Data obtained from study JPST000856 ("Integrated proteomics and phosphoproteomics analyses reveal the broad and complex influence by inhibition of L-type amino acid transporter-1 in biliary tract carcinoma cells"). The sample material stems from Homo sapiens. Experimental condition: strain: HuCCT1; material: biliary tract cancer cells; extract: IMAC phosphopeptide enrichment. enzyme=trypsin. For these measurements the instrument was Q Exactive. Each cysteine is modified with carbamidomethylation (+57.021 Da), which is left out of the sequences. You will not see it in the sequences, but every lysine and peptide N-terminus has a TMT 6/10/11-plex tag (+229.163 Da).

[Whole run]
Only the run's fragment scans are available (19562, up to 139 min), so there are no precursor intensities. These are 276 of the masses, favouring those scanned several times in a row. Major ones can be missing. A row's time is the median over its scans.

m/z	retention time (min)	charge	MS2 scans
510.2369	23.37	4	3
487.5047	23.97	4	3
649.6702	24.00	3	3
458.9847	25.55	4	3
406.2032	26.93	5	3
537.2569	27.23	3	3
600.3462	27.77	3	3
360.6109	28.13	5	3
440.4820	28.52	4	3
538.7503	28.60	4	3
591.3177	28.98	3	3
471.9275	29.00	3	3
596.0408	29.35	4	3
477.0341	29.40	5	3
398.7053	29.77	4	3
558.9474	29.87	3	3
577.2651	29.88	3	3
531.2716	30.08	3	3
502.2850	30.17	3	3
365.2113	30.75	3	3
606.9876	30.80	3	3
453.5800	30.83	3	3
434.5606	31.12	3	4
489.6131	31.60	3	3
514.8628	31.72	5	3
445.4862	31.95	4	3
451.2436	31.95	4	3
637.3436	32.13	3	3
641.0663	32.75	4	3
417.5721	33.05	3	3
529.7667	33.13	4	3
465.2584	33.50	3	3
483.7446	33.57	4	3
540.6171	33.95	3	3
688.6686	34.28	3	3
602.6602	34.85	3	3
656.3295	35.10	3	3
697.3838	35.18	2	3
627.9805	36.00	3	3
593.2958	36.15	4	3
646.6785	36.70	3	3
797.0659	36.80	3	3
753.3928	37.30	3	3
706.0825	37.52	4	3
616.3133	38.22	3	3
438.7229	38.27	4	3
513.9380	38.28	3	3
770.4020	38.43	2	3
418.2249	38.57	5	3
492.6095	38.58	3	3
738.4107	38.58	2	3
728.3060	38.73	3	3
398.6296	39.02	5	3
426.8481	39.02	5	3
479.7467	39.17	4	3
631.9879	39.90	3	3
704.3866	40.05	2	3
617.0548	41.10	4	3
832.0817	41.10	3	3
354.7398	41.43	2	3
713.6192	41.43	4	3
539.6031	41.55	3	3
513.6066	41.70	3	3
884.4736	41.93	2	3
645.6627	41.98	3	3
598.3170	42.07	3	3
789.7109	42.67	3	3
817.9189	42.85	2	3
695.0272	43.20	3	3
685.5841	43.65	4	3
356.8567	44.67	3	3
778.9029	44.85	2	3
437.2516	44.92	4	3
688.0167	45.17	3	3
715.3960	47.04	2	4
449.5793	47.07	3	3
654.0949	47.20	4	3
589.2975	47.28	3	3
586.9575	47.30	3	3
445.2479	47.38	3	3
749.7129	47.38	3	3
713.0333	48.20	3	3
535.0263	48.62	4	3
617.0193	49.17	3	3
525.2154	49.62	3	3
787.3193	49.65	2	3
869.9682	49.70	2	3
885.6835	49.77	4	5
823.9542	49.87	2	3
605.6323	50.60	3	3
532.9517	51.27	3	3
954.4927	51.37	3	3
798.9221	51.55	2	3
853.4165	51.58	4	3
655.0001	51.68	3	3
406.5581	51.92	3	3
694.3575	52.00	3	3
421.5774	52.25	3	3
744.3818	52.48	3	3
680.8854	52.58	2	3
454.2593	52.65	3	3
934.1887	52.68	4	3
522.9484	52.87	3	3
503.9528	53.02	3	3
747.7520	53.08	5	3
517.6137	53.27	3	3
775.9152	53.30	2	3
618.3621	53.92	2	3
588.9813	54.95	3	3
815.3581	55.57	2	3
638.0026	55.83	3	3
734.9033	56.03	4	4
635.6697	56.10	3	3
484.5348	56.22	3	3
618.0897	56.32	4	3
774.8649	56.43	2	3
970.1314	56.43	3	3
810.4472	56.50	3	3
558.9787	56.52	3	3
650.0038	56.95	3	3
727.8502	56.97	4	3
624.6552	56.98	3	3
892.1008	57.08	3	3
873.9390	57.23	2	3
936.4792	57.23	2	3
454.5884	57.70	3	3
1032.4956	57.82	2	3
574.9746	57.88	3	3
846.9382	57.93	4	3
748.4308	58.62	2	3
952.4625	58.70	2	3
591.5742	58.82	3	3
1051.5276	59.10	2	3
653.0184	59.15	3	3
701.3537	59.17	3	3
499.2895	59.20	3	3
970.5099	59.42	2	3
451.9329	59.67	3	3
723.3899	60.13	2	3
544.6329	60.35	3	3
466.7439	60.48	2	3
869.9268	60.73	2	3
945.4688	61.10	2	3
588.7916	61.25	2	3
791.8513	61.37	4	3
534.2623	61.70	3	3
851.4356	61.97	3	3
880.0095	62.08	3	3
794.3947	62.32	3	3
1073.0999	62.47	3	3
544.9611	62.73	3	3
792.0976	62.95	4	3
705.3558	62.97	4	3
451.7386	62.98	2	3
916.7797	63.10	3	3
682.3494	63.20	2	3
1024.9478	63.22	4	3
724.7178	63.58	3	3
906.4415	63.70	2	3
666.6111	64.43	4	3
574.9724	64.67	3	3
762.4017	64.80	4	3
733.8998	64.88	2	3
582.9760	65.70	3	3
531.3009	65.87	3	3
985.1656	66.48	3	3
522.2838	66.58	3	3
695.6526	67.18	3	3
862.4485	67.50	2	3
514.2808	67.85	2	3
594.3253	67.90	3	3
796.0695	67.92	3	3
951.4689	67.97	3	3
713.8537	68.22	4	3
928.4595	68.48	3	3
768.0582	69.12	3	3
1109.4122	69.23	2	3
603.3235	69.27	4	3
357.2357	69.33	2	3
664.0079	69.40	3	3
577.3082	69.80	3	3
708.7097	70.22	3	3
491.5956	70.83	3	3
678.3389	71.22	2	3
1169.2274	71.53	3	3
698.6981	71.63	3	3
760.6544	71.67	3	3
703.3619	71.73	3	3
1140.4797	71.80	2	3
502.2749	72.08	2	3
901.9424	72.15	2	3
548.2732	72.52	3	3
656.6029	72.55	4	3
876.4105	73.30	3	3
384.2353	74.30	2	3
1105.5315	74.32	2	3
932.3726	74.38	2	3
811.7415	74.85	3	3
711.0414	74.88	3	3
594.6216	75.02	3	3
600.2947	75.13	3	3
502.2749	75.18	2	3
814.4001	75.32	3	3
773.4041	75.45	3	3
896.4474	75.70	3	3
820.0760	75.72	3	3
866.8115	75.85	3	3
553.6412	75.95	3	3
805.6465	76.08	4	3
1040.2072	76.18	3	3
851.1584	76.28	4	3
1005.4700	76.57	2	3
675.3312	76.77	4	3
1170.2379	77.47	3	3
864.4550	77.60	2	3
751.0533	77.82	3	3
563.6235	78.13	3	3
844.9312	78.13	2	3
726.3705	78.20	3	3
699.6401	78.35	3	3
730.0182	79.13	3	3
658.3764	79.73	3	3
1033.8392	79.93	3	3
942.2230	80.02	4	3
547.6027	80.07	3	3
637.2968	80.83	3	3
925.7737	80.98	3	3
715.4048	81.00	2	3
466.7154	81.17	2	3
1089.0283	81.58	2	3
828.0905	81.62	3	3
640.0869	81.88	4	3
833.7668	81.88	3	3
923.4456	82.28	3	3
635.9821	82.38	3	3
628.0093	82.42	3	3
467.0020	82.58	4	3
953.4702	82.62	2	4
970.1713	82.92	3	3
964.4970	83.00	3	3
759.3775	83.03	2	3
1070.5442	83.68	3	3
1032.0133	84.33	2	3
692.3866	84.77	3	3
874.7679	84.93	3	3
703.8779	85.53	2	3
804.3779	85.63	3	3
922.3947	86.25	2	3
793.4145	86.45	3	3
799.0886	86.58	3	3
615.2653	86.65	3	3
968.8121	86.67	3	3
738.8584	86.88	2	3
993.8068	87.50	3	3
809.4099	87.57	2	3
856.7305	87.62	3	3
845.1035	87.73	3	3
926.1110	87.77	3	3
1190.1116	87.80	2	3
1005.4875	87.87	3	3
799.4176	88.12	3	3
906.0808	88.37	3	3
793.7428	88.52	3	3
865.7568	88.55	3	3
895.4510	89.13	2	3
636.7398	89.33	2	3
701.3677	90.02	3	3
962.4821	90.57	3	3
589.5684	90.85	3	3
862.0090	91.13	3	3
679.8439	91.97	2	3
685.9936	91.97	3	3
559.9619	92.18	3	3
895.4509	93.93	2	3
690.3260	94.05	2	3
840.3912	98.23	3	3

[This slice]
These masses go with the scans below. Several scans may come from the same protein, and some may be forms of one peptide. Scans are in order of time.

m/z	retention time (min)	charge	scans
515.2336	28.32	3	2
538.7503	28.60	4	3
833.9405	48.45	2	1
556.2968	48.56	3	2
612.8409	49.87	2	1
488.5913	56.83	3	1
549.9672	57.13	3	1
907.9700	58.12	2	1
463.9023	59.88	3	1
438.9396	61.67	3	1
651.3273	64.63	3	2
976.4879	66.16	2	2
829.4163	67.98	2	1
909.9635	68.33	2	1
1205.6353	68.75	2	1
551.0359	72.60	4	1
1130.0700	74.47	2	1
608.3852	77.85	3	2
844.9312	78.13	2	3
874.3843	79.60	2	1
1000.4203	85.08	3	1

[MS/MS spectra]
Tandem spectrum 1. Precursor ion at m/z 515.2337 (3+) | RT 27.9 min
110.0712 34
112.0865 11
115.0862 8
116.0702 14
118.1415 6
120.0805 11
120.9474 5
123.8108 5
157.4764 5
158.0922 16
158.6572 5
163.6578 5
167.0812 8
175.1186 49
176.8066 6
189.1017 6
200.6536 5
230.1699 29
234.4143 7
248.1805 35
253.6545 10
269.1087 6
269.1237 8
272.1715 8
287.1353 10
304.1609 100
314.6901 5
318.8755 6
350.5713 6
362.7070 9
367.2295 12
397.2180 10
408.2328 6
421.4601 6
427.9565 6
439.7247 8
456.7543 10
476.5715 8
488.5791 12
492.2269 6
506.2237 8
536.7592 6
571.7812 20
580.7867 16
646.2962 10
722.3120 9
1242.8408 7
Proposed peptides:
1. HRSNS(ph)FSDER [0.95]
What each peak is: 110.0712 immonium H, 112.0865 immonium R-17, 120.0805 immonium F, 158.0922 y1-17, 175.1186 y1, 230.1699 cleaved tag, 253.6545 b2-17^2+, 287.1353 y2-17, 304.1609 y2, 362.7070 b4^2+, 367.2295 b1, 397.2180 b5-98^2+, 506.2237 y4, 571.7812 b8-98^2+, 722.3120 y6-98

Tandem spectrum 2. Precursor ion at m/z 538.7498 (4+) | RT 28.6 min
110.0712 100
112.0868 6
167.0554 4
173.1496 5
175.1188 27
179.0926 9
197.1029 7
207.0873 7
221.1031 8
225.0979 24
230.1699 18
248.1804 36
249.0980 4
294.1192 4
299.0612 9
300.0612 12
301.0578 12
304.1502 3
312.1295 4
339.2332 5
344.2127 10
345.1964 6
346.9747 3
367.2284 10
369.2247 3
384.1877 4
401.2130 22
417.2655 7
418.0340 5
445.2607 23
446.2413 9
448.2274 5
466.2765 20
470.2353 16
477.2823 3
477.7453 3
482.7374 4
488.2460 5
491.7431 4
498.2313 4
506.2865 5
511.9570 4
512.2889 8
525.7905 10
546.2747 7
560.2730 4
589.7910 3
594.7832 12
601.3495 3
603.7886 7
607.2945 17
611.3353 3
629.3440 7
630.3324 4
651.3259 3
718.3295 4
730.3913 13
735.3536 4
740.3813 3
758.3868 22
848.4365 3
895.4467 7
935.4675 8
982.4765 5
Proposed peptides: no confident match

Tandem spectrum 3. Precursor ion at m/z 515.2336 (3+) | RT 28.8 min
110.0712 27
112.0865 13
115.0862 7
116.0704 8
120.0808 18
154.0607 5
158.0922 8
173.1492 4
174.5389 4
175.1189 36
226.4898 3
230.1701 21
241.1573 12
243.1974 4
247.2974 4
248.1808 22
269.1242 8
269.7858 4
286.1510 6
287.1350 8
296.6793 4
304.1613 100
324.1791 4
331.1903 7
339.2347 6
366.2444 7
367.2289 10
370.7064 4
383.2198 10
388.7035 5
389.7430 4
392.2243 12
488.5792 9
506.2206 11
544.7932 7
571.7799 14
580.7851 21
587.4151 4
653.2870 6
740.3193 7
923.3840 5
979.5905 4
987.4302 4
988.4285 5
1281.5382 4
The same precursor as scan 1. A modification may sit on another residue here, which would move the fragments between the two sites. The peaks in common include that scan's b1, y1, y2 and y4.
Proposed peptides:
1. HRS(ph)NSFSDER [0.98]
What each peak is: 110.0712 immonium H, 112.0865 immonium R-17, 120.0808 immonium F, 158.0922 y1-17, 175.1189 y1, 230.1701 cleaved tag, 286.1510 y2-18, 287.1350 y2-17, 296.6793 b3-98^2+, 304.1613 y2, 339.2347 a1, 367.2289 b1, 506.2206 y4, 571.7799 b8-98^2+, 653.2870 y5, 740.3193 y6, 923.3840 y8-98

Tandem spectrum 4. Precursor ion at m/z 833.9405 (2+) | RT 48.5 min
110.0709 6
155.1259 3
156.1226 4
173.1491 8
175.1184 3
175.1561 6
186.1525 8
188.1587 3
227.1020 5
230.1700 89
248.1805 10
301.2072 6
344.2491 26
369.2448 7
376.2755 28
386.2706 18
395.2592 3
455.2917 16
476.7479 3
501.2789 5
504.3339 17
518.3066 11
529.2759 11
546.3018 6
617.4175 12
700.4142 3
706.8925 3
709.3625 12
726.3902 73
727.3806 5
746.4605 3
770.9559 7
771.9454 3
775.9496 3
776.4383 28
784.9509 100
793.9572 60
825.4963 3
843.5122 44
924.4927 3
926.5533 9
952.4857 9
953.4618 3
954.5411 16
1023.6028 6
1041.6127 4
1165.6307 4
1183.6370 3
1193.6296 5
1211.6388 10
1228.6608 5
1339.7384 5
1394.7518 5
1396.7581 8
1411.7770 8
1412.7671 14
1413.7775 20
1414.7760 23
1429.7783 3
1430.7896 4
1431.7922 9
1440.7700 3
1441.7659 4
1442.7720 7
Proposed peptides:
1. RCPT(ph)PEIQK [0.99]
What each peak is: 227.1020 internal-PE, 230.1700 cleaved tag, 376.2755 y1, 386.2706 b1, 476.7479 b6-98^2+, 504.3339 y2, 518.3066 a2, 529.2759 b2-17, 546.3018 b2, 617.4175 y3, 726.3902 b4-98, 746.4605 y4, 784.9509 precursor-98^2+, 825.4963 y5-18, 843.5122 y5, 926.5533 y6-98, 952.4857 b6-98, 1023.6028 y7-98, 1183.6370 y8-98, 1193.6296 b8-98

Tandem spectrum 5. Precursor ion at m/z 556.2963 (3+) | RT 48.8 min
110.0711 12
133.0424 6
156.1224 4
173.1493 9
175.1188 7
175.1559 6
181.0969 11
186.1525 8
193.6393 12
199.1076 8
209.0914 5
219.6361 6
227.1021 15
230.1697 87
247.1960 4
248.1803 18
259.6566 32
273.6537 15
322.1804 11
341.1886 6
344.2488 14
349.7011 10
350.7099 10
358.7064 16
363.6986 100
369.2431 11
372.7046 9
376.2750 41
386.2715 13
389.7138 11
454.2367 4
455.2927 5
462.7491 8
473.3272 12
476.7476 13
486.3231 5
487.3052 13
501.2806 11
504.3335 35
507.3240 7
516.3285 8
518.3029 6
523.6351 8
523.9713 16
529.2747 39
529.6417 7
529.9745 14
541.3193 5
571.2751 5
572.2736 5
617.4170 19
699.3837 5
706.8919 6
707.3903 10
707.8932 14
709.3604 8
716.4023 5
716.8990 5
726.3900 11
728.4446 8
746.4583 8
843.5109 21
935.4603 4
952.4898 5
Same neutral mass as scan 4, in a different charge state and at about the same time. Recurring here: that scan's b1, y1, y2, y3, y4 and y5.
Proposed peptides:
1. RCPT(ph)PEIQK [0.99]
What each peak is: 133.0424 immonium C(cam), 193.6393 b1^2+, 199.1076 internal-PE-28, 209.0914 internal-PE-18, 227.1021 internal-PE, 230.1697 cleaved tag, 273.6537 b2^2+, 322.1804 b3^2+, 363.6986 b4-98^2+, 376.2750 y1, 386.2715 b1, 476.7476 b6-98^2+, 486.3231 y2-18, 487.3052 y2-17, 504.3335 y2, 518.3029 a2, 523.6351 precursor-98^3+, 523.9713 precursor-98^3+ isotope, 529.2747 b2-17, 617.4170 y3, 726.3900 b4-98, 728.4446 y4-18, 746.4583 y4, 843.5109 y5, 952.4898 b6-98

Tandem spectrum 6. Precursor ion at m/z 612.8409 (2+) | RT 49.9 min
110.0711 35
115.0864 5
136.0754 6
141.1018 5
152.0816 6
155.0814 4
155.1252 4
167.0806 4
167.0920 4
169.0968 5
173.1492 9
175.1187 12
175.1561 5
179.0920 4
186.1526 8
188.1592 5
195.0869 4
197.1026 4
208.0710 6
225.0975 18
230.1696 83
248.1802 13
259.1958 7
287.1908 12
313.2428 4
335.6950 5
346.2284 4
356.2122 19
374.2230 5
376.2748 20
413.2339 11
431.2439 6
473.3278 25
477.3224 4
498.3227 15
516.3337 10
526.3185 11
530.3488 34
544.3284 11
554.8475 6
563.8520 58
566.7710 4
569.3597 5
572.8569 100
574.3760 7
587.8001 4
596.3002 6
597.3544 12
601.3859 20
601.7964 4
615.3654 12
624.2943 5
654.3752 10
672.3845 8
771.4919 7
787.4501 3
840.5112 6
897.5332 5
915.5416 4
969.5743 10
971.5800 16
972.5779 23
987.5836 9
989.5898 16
Proposed peptides:
1. GS(ph)GLAGPK [0.99]
What each peak is: 230.1696 cleaved tag, 259.1958 a1, 287.1908 b1, 356.2122 b2-98, 376.2748 y1, 413.2339 b3-98, 473.3278 y2, 526.3185 b4-98, 530.3488 y3, 563.8520 precursor-98^2+, 596.3002 a4, 597.3544 b5-98, 601.3859 y4, 624.2943 b4, 654.3752 b6-98, 771.4919 y6, 840.5112 y7-98

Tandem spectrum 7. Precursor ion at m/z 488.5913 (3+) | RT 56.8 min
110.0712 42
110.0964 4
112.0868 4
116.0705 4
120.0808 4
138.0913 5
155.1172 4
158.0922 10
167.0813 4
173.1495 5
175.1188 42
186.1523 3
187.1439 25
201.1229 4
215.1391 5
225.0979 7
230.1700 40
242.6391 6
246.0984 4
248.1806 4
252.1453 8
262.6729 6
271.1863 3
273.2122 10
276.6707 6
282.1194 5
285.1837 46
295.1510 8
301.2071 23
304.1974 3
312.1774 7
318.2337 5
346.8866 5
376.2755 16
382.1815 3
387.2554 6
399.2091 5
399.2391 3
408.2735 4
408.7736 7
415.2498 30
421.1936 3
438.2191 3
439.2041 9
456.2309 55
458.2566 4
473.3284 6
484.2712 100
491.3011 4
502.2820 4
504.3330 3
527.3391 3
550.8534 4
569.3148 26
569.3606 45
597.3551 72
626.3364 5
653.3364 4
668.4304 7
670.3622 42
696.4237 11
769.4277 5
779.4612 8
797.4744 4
Proposed peptides:
1. ANS(ph)LVTLGSHR [0.99]
What each peak is: 110.0712 immonium H, 112.0868 immonium R-17, 158.0922 y1-17, 175.1188 y1, 187.1439 internal-TL-28, 201.1229 internal-VT, 215.1391 internal-TL, 225.0979 internal-SH, 230.1700 cleaved tag, 273.2122 a1, 282.1194 internal-GSH, 295.1510 y2-17, 301.2071 b1, 312.1774 y2, 382.1815 y3-17, 387.2554 a2, 399.2091 y3, 415.2498 b2, 438.2191 y4-18, 439.2041 y4-17, 456.2309 y4, 484.2712 b3-98, 569.3148 y5, 597.3551 b4-98, 653.3364 y6-17, 670.3622 y6, 696.4237 b5-98, 769.4277 y7, 797.4744 b6-98

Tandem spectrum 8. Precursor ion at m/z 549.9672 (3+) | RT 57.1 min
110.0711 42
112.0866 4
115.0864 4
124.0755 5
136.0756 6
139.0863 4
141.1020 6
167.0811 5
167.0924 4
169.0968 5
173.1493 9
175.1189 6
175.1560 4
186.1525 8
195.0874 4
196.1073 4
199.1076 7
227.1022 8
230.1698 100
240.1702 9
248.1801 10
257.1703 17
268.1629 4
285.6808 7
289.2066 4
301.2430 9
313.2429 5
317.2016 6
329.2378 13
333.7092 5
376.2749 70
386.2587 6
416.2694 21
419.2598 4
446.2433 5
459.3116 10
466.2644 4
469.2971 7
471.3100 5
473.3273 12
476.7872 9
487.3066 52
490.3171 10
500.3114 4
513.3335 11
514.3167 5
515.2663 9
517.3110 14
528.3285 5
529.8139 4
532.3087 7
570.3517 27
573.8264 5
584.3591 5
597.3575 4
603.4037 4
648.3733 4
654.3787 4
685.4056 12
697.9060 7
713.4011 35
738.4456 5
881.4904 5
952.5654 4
Proposed peptides:
1. VSAPEVS(ph)VGHK [0.99]
What each peak is: 110.0711 immonium H, 141.1020 internal-AP-28, 167.0924 internal-GH-28, 169.0968 internal-AP, 195.0874 internal-GH, 199.1076 internal-PE-28, 227.1022 internal-PE, 230.1698 cleaved tag, 257.1703 y2^2+, 285.6808 y3^2+, 301.2430 a1, 329.2378 b1, 376.2749 y1, 416.2694 b2, 419.2598 y6-98^2+, 459.3116 a3, 469.2971 b3-18, 487.3066 b3, 513.3335 y2, 517.3110 precursor-98^3+, 532.3087 y8-98^2+, 570.3517 y3, 584.3591 b4, 685.4056 a5, 713.4011 b5, 738.4456 y5-98, 881.4904 b7-98

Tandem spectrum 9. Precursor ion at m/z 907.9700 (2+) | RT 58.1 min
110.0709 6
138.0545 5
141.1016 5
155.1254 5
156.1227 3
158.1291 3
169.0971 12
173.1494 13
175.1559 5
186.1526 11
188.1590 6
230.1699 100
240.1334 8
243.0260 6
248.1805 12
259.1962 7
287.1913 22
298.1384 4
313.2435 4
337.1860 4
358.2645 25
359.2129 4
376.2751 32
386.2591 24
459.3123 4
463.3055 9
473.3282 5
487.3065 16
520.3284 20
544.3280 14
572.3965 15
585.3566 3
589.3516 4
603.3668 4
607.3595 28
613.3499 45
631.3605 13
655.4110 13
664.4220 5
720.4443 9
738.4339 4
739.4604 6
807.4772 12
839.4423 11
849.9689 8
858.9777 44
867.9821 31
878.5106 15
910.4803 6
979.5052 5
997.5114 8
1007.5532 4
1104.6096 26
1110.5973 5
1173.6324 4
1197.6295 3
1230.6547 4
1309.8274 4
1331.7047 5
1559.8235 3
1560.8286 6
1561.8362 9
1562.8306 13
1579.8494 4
Proposed peptides:
1. GVTGS(ph)PEASISGSK [0.99]
What each peak is: 230.1699 cleaved tag, 259.1962 a1, 287.1913 b1, 298.1384 internal-PEA, 358.2645 a2, 376.2751 y1, 386.2591 b2, 459.3123 a3, 463.3055 y2, 487.3065 b3, 520.3284 y3, 544.3280 b4, 589.3516 y4-18, 607.3595 y4, 613.3499 b5-98, 720.4443 y5, 807.4772 y6, 839.4423 b7-98, 858.9777 precursor-98^2+, 878.5106 y7, 910.4803 b8-98, 997.5114 b9-98, 1007.5532 y8, 1104.6096 y9, 1110.5973 b10-98, 1173.6324 y10-98, 1197.6295 b11-98, 1230.6547 y11-98, 1331.7047 y12-98

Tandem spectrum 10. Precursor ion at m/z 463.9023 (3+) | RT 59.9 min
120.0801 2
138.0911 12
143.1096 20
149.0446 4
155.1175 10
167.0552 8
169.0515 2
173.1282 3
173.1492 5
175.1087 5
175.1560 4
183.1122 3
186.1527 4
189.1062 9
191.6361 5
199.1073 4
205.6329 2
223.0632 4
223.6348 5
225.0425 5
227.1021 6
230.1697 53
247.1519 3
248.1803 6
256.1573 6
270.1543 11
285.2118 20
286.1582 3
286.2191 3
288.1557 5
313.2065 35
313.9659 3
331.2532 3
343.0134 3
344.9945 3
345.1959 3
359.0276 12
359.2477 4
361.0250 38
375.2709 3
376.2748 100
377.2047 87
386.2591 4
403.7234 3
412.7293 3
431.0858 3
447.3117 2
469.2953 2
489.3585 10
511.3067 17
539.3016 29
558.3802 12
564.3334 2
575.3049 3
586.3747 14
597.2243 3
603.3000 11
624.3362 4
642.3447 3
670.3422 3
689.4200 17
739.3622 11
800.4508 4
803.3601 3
Proposed peptides:
1. M(ox)PEMS(ph)IK [0.99]
What each peak is: 230.1697 cleaved tag, 359.2477 y1-17, 376.2748 y1, 377.2047 b1, 489.3585 y2, 539.3016 b3-64, 558.3802 y3-98, 575.3049 a3, 603.3000 b3, 670.3422 b4-64, 689.4200 y4-98, 803.3601 b5-98

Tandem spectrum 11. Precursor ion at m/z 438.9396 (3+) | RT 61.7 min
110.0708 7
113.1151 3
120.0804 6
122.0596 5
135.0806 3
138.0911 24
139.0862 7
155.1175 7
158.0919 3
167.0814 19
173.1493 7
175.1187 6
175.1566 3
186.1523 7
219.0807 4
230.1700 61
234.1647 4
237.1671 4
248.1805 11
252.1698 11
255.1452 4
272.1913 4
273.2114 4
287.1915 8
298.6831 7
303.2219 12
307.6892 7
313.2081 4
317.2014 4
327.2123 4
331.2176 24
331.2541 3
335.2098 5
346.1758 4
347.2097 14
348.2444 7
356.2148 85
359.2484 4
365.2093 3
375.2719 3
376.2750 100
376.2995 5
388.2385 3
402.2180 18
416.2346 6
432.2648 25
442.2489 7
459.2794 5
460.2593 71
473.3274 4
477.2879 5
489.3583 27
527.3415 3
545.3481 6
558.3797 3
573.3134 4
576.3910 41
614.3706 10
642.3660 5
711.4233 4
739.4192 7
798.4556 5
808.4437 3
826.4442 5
Proposed peptides:
1. IPSSPDLK [0.98]
What each peak is: 230.1700 cleaved tag, 359.2484 y1-17, 376.2750 y1, 489.3583 y2, 527.3415 b3, 614.3706 b4, 711.4233 b5, 798.4556 a6, 808.4437 b6-18, 826.4442 b6

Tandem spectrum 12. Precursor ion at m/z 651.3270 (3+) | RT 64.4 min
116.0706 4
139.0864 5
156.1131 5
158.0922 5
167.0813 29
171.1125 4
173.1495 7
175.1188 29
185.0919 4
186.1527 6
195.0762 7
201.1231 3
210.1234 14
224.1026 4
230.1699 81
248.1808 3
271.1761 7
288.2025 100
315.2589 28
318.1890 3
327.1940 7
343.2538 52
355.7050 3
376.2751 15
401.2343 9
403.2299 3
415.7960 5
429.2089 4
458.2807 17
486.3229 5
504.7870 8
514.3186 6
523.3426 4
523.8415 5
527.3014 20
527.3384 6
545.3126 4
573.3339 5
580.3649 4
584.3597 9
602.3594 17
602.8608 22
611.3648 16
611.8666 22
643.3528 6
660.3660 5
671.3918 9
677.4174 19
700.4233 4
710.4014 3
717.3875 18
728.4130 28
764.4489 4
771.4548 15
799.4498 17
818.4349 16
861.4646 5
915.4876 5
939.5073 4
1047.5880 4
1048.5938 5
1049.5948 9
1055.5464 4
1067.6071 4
Proposed peptides:
1. LPSGSGAAS(ph)PTGSAVDIR [0.99]
What each peak is: 158.0922 y1-17, 167.0813 internal-PS-18, 171.1125 internal-AV, 175.1188 y1, 185.0919 internal-PS, 230.1699 cleaved tag, 271.1761 y2-17, 288.2025 y2, 315.2589 a1, 343.2538 b1, 403.2299 y3, 527.3384 b3, 573.3339 y5, 584.3597 b4, 660.3660 y6, 671.3918 b5, 710.4014 b6-18, 717.3875 y7, 728.4130 b6, 771.4548 a7, 799.4498 b7, 818.4349 y8, 915.4876 y9, 939.5073 b9-98, 1055.5464 y11-98

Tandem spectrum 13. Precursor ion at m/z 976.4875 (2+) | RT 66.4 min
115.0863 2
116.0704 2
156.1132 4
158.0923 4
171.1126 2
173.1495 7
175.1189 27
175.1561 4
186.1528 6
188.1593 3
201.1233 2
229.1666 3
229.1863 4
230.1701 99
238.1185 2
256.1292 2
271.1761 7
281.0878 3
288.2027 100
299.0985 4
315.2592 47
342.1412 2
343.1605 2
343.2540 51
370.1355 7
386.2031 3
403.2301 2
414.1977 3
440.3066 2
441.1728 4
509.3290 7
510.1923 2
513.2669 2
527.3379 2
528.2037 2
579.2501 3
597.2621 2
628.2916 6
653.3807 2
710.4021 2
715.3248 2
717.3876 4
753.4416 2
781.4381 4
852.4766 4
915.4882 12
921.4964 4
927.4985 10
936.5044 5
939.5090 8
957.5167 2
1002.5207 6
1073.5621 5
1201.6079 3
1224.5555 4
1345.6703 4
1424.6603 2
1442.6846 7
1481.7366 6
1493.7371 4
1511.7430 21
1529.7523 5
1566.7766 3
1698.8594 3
The same neutral mass as scan 12, in a different charge state, but 2 min later. A modification may sit on another residue here, which would move the fragments between the two sites. Recurring here: that scan's b1, y1, y2, y3, y7 and y9.
Proposed peptides:
1. LPS(ph)GSGAASPTGSAVDIR [0.80]
2. LPSGS(ph)GAASPTGSAVDIR [0.20]
Same sequence; the site is what is uncertain.
What each peak is (top candidate): 158.0923 y1-17, 171.1126 internal-AV, 175.1189 y1, 230.1701 cleaved tag, 238.1185 internal-ASP-18, 256.1292 internal-ASP, 271.1761 y2-17, 288.2027 y2, 315.2592 a1, 343.1605 internal-SPTG, 343.2540 b1, 386.2031 y3-17, 403.2301 y3, 414.1977 internal-PTGSA, 440.3066 b2, 509.3290 b3-98, 513.2669 internal-PTGSAV, 653.3807 b5-98, 710.4021 b6-98, 717.3876 y7, 781.4381 b7-98, 852.4766 b8-98, 915.4882 y9, 927.4985 precursor-98^2+, 939.5090 b9-98, 1002.5207 y10, 1073.5621 y11, 1201.6079 y13, 1345.6703 y15, 1511.7430 y17-98

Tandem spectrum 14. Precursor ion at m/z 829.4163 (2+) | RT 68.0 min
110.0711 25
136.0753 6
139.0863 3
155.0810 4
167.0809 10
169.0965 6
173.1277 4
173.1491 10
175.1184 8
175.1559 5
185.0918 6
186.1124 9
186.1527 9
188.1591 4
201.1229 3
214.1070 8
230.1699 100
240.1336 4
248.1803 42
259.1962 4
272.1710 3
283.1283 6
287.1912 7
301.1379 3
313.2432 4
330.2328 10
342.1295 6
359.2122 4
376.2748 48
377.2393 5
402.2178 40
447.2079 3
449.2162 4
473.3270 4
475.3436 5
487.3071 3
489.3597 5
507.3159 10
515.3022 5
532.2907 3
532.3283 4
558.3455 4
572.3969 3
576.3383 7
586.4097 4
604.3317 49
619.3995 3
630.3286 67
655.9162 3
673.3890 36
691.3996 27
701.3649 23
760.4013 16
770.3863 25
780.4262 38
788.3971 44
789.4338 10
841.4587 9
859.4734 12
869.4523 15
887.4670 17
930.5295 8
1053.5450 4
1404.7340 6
Proposed peptides:
1. GDLDASVPS(ph)MK [0.99]
What each peak is: 230.1699 cleaved tag, 259.1962 a1, 287.1912 b1, 376.2748 y1, 402.2178 b2, 487.3071 a3, 507.3159 y2, 515.3022 b3, 576.3383 y3-98, 630.3286 b4, 673.3890 y4-98, 701.3649 b5, 760.4013 a6, 770.3863 b6-18, 780.4262 precursor-98^2+, 788.3971 b6, 859.4734 a7, 869.4523 b7-18, 887.4670 b7, 930.5295 y7-98, 1053.5450 b9-98

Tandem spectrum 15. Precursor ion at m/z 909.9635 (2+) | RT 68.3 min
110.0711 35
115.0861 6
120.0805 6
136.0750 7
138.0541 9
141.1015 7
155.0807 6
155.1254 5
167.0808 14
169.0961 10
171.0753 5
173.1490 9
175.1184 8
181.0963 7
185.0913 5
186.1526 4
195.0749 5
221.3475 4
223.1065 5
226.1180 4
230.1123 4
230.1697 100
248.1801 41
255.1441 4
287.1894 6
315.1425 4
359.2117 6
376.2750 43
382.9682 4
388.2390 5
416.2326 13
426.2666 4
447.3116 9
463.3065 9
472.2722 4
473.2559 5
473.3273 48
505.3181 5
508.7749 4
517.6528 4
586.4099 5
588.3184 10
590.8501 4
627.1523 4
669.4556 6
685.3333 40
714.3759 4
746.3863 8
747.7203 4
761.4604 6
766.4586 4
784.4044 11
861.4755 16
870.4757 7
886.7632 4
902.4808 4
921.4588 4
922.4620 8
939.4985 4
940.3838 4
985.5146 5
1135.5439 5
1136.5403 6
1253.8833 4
Proposed peptides:
1. GEGPDVHMT(ph)LPK [0.99]
What each peak is: 110.0711 immonium H, 230.1697 cleaved tag, 287.1894 b1, 376.2750 y1, 388.2390 a2, 416.2326 b2, 473.2559 b3, 473.3273 y2, 586.4099 y3, 685.3333 b5, 784.4044 b6, 921.4588 b7, 1135.5439 b9-98, 1136.5403 b9-98 isotope

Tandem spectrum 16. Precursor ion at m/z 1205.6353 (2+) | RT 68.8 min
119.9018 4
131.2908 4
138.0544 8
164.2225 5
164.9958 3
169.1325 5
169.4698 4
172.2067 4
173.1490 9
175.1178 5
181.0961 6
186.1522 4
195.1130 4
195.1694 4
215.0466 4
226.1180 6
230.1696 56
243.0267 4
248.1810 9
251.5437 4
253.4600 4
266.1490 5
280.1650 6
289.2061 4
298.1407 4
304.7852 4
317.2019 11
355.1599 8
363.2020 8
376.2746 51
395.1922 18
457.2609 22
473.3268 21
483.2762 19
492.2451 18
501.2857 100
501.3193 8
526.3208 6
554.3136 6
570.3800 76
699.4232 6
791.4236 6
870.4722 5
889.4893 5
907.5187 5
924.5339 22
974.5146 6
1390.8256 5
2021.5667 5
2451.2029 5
Proposed peptides:
1. STT(ph)PPPAEPVSLPQEPPK [0.70]
2. STTPPPAEPVS(ph)LPQEPPK [0.10]
3. ST(ph)TPPPAEPVSLPQEPPK [0.10]
Same sequence; the site is what is uncertain.
What each peak is (top candidate): 195.1130 internal-PP, 226.1180 internal-PQ, 230.1696 cleaved tag, 266.1490 internal-PPA, 289.2061 a1, 298.1407 internal-PAE, 317.2019 b1, 355.1599 internal-PQE, 363.2020 internal-PPPA, 376.2746 y1, 395.1922 internal-PPAE, 473.3268 y2, 492.2451 internal-PPPAE, 501.2857 b3-98, 570.3800 y3, 699.4232 y4, 924.5339 y6

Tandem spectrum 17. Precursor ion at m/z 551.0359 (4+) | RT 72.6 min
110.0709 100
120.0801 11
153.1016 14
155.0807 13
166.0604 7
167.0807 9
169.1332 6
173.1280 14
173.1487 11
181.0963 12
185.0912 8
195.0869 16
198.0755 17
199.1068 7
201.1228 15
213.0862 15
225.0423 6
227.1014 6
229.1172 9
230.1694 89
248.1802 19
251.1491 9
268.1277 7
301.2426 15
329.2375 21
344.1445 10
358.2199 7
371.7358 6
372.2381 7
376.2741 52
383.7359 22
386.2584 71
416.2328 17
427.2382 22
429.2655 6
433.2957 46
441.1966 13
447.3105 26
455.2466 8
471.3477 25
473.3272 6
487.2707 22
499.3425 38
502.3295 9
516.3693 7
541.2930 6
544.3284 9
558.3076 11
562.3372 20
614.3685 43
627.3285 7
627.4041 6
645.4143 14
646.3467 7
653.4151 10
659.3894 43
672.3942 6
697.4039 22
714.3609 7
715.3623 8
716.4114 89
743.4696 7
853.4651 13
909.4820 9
Proposed peptides:
1. VGIDT(ph)PDIDIHGPEGK [0.99]
What each peak is: 110.0709 immonium H, 155.0807 internal-GP, 185.0912 internal-PD-28, 195.0869 internal-HG, 199.1068 internal-PE-28, 201.1228 internal-ID-28, 213.0862 internal-PD, 227.1014 internal-PE, 229.1172 internal-ID, 230.1694 cleaved tag, 251.1491 internal-IH, 301.2426 a1, 329.2375 b1, 344.1445 internal-DID, 376.2741 y1, 386.2584 b2, 427.2382 y6^2+, 433.2957 y2, 441.1966 internal-PDID, 471.3477 a3, 499.3425 b3, 541.2930 y8^2+, 544.3284 y3-18, 562.3372 y3, 614.3685 b4, 646.3467 y10-18^2+, 659.3894 y4, 697.4039 b5-98, 716.4114 y5, 853.4651 y6, 909.4820 b7-98

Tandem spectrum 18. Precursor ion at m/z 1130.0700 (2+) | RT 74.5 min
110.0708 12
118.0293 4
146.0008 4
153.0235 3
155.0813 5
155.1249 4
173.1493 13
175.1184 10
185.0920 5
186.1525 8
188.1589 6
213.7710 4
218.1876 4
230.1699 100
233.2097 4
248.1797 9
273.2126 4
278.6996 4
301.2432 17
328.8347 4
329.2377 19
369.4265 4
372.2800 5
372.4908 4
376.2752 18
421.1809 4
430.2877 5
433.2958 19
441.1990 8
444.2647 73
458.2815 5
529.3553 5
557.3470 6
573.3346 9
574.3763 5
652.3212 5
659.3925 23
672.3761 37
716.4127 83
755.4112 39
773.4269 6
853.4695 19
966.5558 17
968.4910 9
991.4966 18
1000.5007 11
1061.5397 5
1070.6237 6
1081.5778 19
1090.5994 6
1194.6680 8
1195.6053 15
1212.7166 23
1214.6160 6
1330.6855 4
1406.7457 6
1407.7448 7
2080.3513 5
Proposed peptides:
1. VDIDT(ph)PDIDIHGPEGK [0.99]
What each peak is: 110.0708 immonium H, 155.0813 internal-GP, 230.1699 cleaved tag, 301.2432 a1, 329.2377 b1, 376.2752 y1, 421.1809 internal-HGPE, 433.2958 y2, 441.1990 internal-PDID, 444.2647 b2, 529.3553 a3, 557.3470 b3, 659.3925 y4, 672.3761 b4, 716.4127 y5, 755.4112 b5-98, 853.4695 y6, 966.5558 y7, 1081.5778 y8, 1194.6680 y9, 1195.6053 b9-98, 1406.7457 y11, 1407.7448 y11 isotope

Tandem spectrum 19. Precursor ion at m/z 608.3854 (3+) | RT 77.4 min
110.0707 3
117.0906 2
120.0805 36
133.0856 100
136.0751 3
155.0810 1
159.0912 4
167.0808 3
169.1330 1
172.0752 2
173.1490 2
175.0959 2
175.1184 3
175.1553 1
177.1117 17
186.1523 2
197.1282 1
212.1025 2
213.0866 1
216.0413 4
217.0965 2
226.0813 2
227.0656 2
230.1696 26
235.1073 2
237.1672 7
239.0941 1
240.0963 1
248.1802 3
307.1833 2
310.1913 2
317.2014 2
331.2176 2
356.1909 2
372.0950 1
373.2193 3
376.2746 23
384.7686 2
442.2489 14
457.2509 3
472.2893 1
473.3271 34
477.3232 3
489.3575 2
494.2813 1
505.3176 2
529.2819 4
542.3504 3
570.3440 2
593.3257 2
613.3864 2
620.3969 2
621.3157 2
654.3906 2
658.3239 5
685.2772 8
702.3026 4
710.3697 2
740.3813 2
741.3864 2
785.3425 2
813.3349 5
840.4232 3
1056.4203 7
Proposed peptides: not identified

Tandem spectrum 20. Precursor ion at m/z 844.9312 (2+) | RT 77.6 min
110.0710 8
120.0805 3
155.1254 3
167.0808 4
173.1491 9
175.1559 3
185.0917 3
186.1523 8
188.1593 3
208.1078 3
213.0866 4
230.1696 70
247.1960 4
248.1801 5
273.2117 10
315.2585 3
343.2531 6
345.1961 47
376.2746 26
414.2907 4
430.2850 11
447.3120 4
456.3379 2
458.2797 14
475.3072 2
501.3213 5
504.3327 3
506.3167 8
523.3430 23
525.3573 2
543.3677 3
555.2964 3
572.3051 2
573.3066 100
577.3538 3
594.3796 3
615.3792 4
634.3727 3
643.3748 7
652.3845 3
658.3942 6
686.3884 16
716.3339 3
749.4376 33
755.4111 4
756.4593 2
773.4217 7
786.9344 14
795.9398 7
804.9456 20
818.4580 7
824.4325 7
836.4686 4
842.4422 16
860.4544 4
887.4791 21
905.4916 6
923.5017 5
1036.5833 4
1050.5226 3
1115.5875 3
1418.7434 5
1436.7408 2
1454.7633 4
Proposed peptides:
1. DIDISS(ph)PEFK [0.90]
2. DIDIS(ph)SPEFK [0.05]
Same sequence; the site is what is uncertain.
What each peak is (top candidate): 120.0805 immonium F, 230.1696 cleaved tag, 345.1961 b1, 376.2746 y1, 430.2850 a2, 458.2797 b2, 506.3167 y2-17, 523.3430 y2, 555.2964 b3-18, 573.3066 b3, 634.3727 y3-18, 652.3845 y3, 658.3942 a4, 686.3884 b4, 749.4376 y4, 755.4111 b5-18, 773.4217 b5, 795.9398 precursor-98^2+, 818.4580 y5-98, 842.4422 b6-98, 905.4916 y6-98

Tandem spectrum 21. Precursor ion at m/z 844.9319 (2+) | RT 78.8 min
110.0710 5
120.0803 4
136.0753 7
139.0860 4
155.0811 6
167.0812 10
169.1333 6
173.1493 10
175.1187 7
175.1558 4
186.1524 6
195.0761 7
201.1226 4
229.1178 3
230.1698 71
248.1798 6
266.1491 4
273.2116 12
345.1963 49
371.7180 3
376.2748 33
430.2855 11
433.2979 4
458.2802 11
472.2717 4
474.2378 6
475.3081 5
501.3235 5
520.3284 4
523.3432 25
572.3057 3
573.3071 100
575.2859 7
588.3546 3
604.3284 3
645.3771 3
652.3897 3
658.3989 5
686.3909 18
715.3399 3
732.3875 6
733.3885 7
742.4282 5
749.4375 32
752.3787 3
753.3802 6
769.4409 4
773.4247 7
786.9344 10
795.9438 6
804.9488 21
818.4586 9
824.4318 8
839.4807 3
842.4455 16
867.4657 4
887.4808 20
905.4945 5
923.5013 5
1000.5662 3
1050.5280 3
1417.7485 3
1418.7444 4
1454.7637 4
The same precursor as scan 20. The peaks in common include that scan's b2, b3, b4, b5, y1, y2, y3 and y4.
Proposed peptides:
1. DIDISS(ph)PEFK [0.99]
What each peak is: 120.0803 immonium F, 201.1226 internal-IS, 229.1178 internal-ID, 230.1698 cleaved tag, 345.1963 b1, 376.2748 y1, 430.2855 a2, 458.2802 b2, 523.3432 y2, 573.3071 b3, 652.3897 y3, 658.3989 a4, 686.3909 b4, 749.4375 y4, 773.4247 b5, 795.9438 precursor-98^2+, 818.4586 y5-98, 842.4455 b6-98, 905.4945 y6-98

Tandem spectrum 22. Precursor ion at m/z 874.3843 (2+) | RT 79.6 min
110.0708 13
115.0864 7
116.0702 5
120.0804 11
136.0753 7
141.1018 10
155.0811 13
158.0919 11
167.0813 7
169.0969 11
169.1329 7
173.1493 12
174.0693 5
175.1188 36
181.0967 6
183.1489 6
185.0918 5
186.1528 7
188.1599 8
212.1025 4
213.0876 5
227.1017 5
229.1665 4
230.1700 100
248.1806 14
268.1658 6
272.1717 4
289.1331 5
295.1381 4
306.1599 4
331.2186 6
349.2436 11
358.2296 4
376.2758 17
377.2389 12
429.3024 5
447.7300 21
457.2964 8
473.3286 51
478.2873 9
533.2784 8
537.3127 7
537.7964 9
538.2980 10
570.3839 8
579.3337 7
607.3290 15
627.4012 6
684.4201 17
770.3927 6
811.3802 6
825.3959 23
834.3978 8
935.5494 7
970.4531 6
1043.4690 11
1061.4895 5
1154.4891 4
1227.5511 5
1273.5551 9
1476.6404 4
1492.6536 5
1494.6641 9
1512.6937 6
Proposed peptides:
1. FTEYS(ph)MTSSVMR [0.95]
What each peak is: 120.0804 immonium F, 136.0753 immonium Y, 158.0919 y1-17, 175.1188 y1, 230.1700 cleaved tag, 289.1331 y2-17, 306.1599 y2, 349.2436 a1, 377.2389 b1, 478.2873 b2, 579.3337 a3, 607.3290 b3, 770.3927 b4, 811.3802 y7, 825.3959 precursor-98^2+, 970.4531 b6-98, 1043.4690 y9-98, 1273.5551 y11-98

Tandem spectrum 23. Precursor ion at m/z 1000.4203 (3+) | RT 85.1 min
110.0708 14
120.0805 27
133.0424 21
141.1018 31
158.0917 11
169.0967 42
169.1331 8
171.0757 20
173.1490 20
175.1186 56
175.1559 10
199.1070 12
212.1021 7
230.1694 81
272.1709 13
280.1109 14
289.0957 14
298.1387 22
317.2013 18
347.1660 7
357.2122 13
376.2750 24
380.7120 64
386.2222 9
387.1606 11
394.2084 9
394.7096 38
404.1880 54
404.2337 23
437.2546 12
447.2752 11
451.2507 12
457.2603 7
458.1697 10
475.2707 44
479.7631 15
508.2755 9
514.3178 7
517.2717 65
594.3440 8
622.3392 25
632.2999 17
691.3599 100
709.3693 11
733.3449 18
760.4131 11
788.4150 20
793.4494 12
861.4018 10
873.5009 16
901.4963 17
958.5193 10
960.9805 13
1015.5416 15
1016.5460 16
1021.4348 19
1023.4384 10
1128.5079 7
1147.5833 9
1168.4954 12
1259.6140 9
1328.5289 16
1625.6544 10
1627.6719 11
Proposed peptides:
1. SSAFS(ph)PLGGCTPAECFCQTDIGGDR [0.99]
What each peak is: 120.0805 immonium F, 133.0424 immonium C(cam), 141.1018 internal-PA-28, 158.0917 y1-17, 169.0967 internal-PA, 175.1186 y1, 199.1070 internal-TP, 230.1694 cleaved tag, 289.0957 internal-CQ, 298.1387 internal-PAE, 317.2013 b1, 347.1660 y3, 386.2222 b2-18, 387.1606 y4-17, 404.1880 y4, 404.2337 b2, 447.2752 a3, 457.2603 b3-18, 458.1697 internal-PAEC, 475.2707 b3, 517.2717 y5, 594.3440 a4, 622.3392 b4, 632.2999 y6, 691.3599 b5-98, 733.3449 y7, 788.4150 b6-98, 861.4018 y8, 901.4963 b7-98, 958.5193 b8-98, 1015.5416 b9-98, 1016.5460 b9-98 isotope, 1021.4348 y9, 1168.4954 y10, 1328.5289 y11, 1625.6544 y14

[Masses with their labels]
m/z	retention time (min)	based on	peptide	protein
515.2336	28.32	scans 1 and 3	HRS(ph)NSFSDER	AHNAK
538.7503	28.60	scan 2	unassigned	-
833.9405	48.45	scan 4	RCPT(ph)PEIQK	USP8
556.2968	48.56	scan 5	RCPT(ph)PEIQK	USP8
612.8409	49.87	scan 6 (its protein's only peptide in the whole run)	GS(ph)GLAGPK	WASF2 (rests on one peptide)
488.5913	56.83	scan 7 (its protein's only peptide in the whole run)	ANS(ph)LVTLGSHR	PDZD2 (rests on one peptide)
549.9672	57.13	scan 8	VSAPEVS(ph)VGHK	AHNAK
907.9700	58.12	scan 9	GVTGS(ph)PEASISGSK	AHNAK
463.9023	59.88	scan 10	M(ox)PEMS(ph)IK	AHNAK
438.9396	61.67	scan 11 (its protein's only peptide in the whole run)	IPSSPDLK	KCNA2 (rests on one peptide)
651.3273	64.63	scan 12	LPSGSGAAS(ph)PTGSAVDIR	AHNAK
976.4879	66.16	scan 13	LPS(ph)GSGAASPTGSAVDIR (site uncertain)	AHNAK
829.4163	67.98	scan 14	GDLDASVPS(ph)MK	AHNAK
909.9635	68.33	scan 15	GEGPDVHMT(ph)LPK	AHNAK
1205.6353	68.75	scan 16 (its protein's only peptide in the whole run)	STT(ph)PPPAEPVSLPQEPPK (site uncertain)	G3BP2 (rests on one peptide)
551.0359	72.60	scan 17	VGIDT(ph)PDIDIHGPEGK	AHNAK
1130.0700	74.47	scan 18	VDIDT(ph)PDIDIHGPEGK	AHNAK
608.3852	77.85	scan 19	unassigned	-
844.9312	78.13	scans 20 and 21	DIDISS(ph)PEFK	AHNAK
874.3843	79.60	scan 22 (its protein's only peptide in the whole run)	FTEYS(ph)MTSSVMR	LTV1 (rests on one peptide)
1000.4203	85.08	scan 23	SSAFS(ph)PLGGCTPAECFCQTDIGGDR	AKAP11

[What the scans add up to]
- Scans 1, 3, 8, 9, 10, 12, 13, 14, 15, 17, 18, 20 and 21: 10 peptides of Neuroblast differentiation-associated protein AHNAK (AHNAK, Q09666). These scans cover residues 172-181, 208-225, 331-341, 643-654, 1441-1447, 4096-4111, 4560-4575, 5313-5323, 5727-5740 and 5778-5787 of its 5890 residues.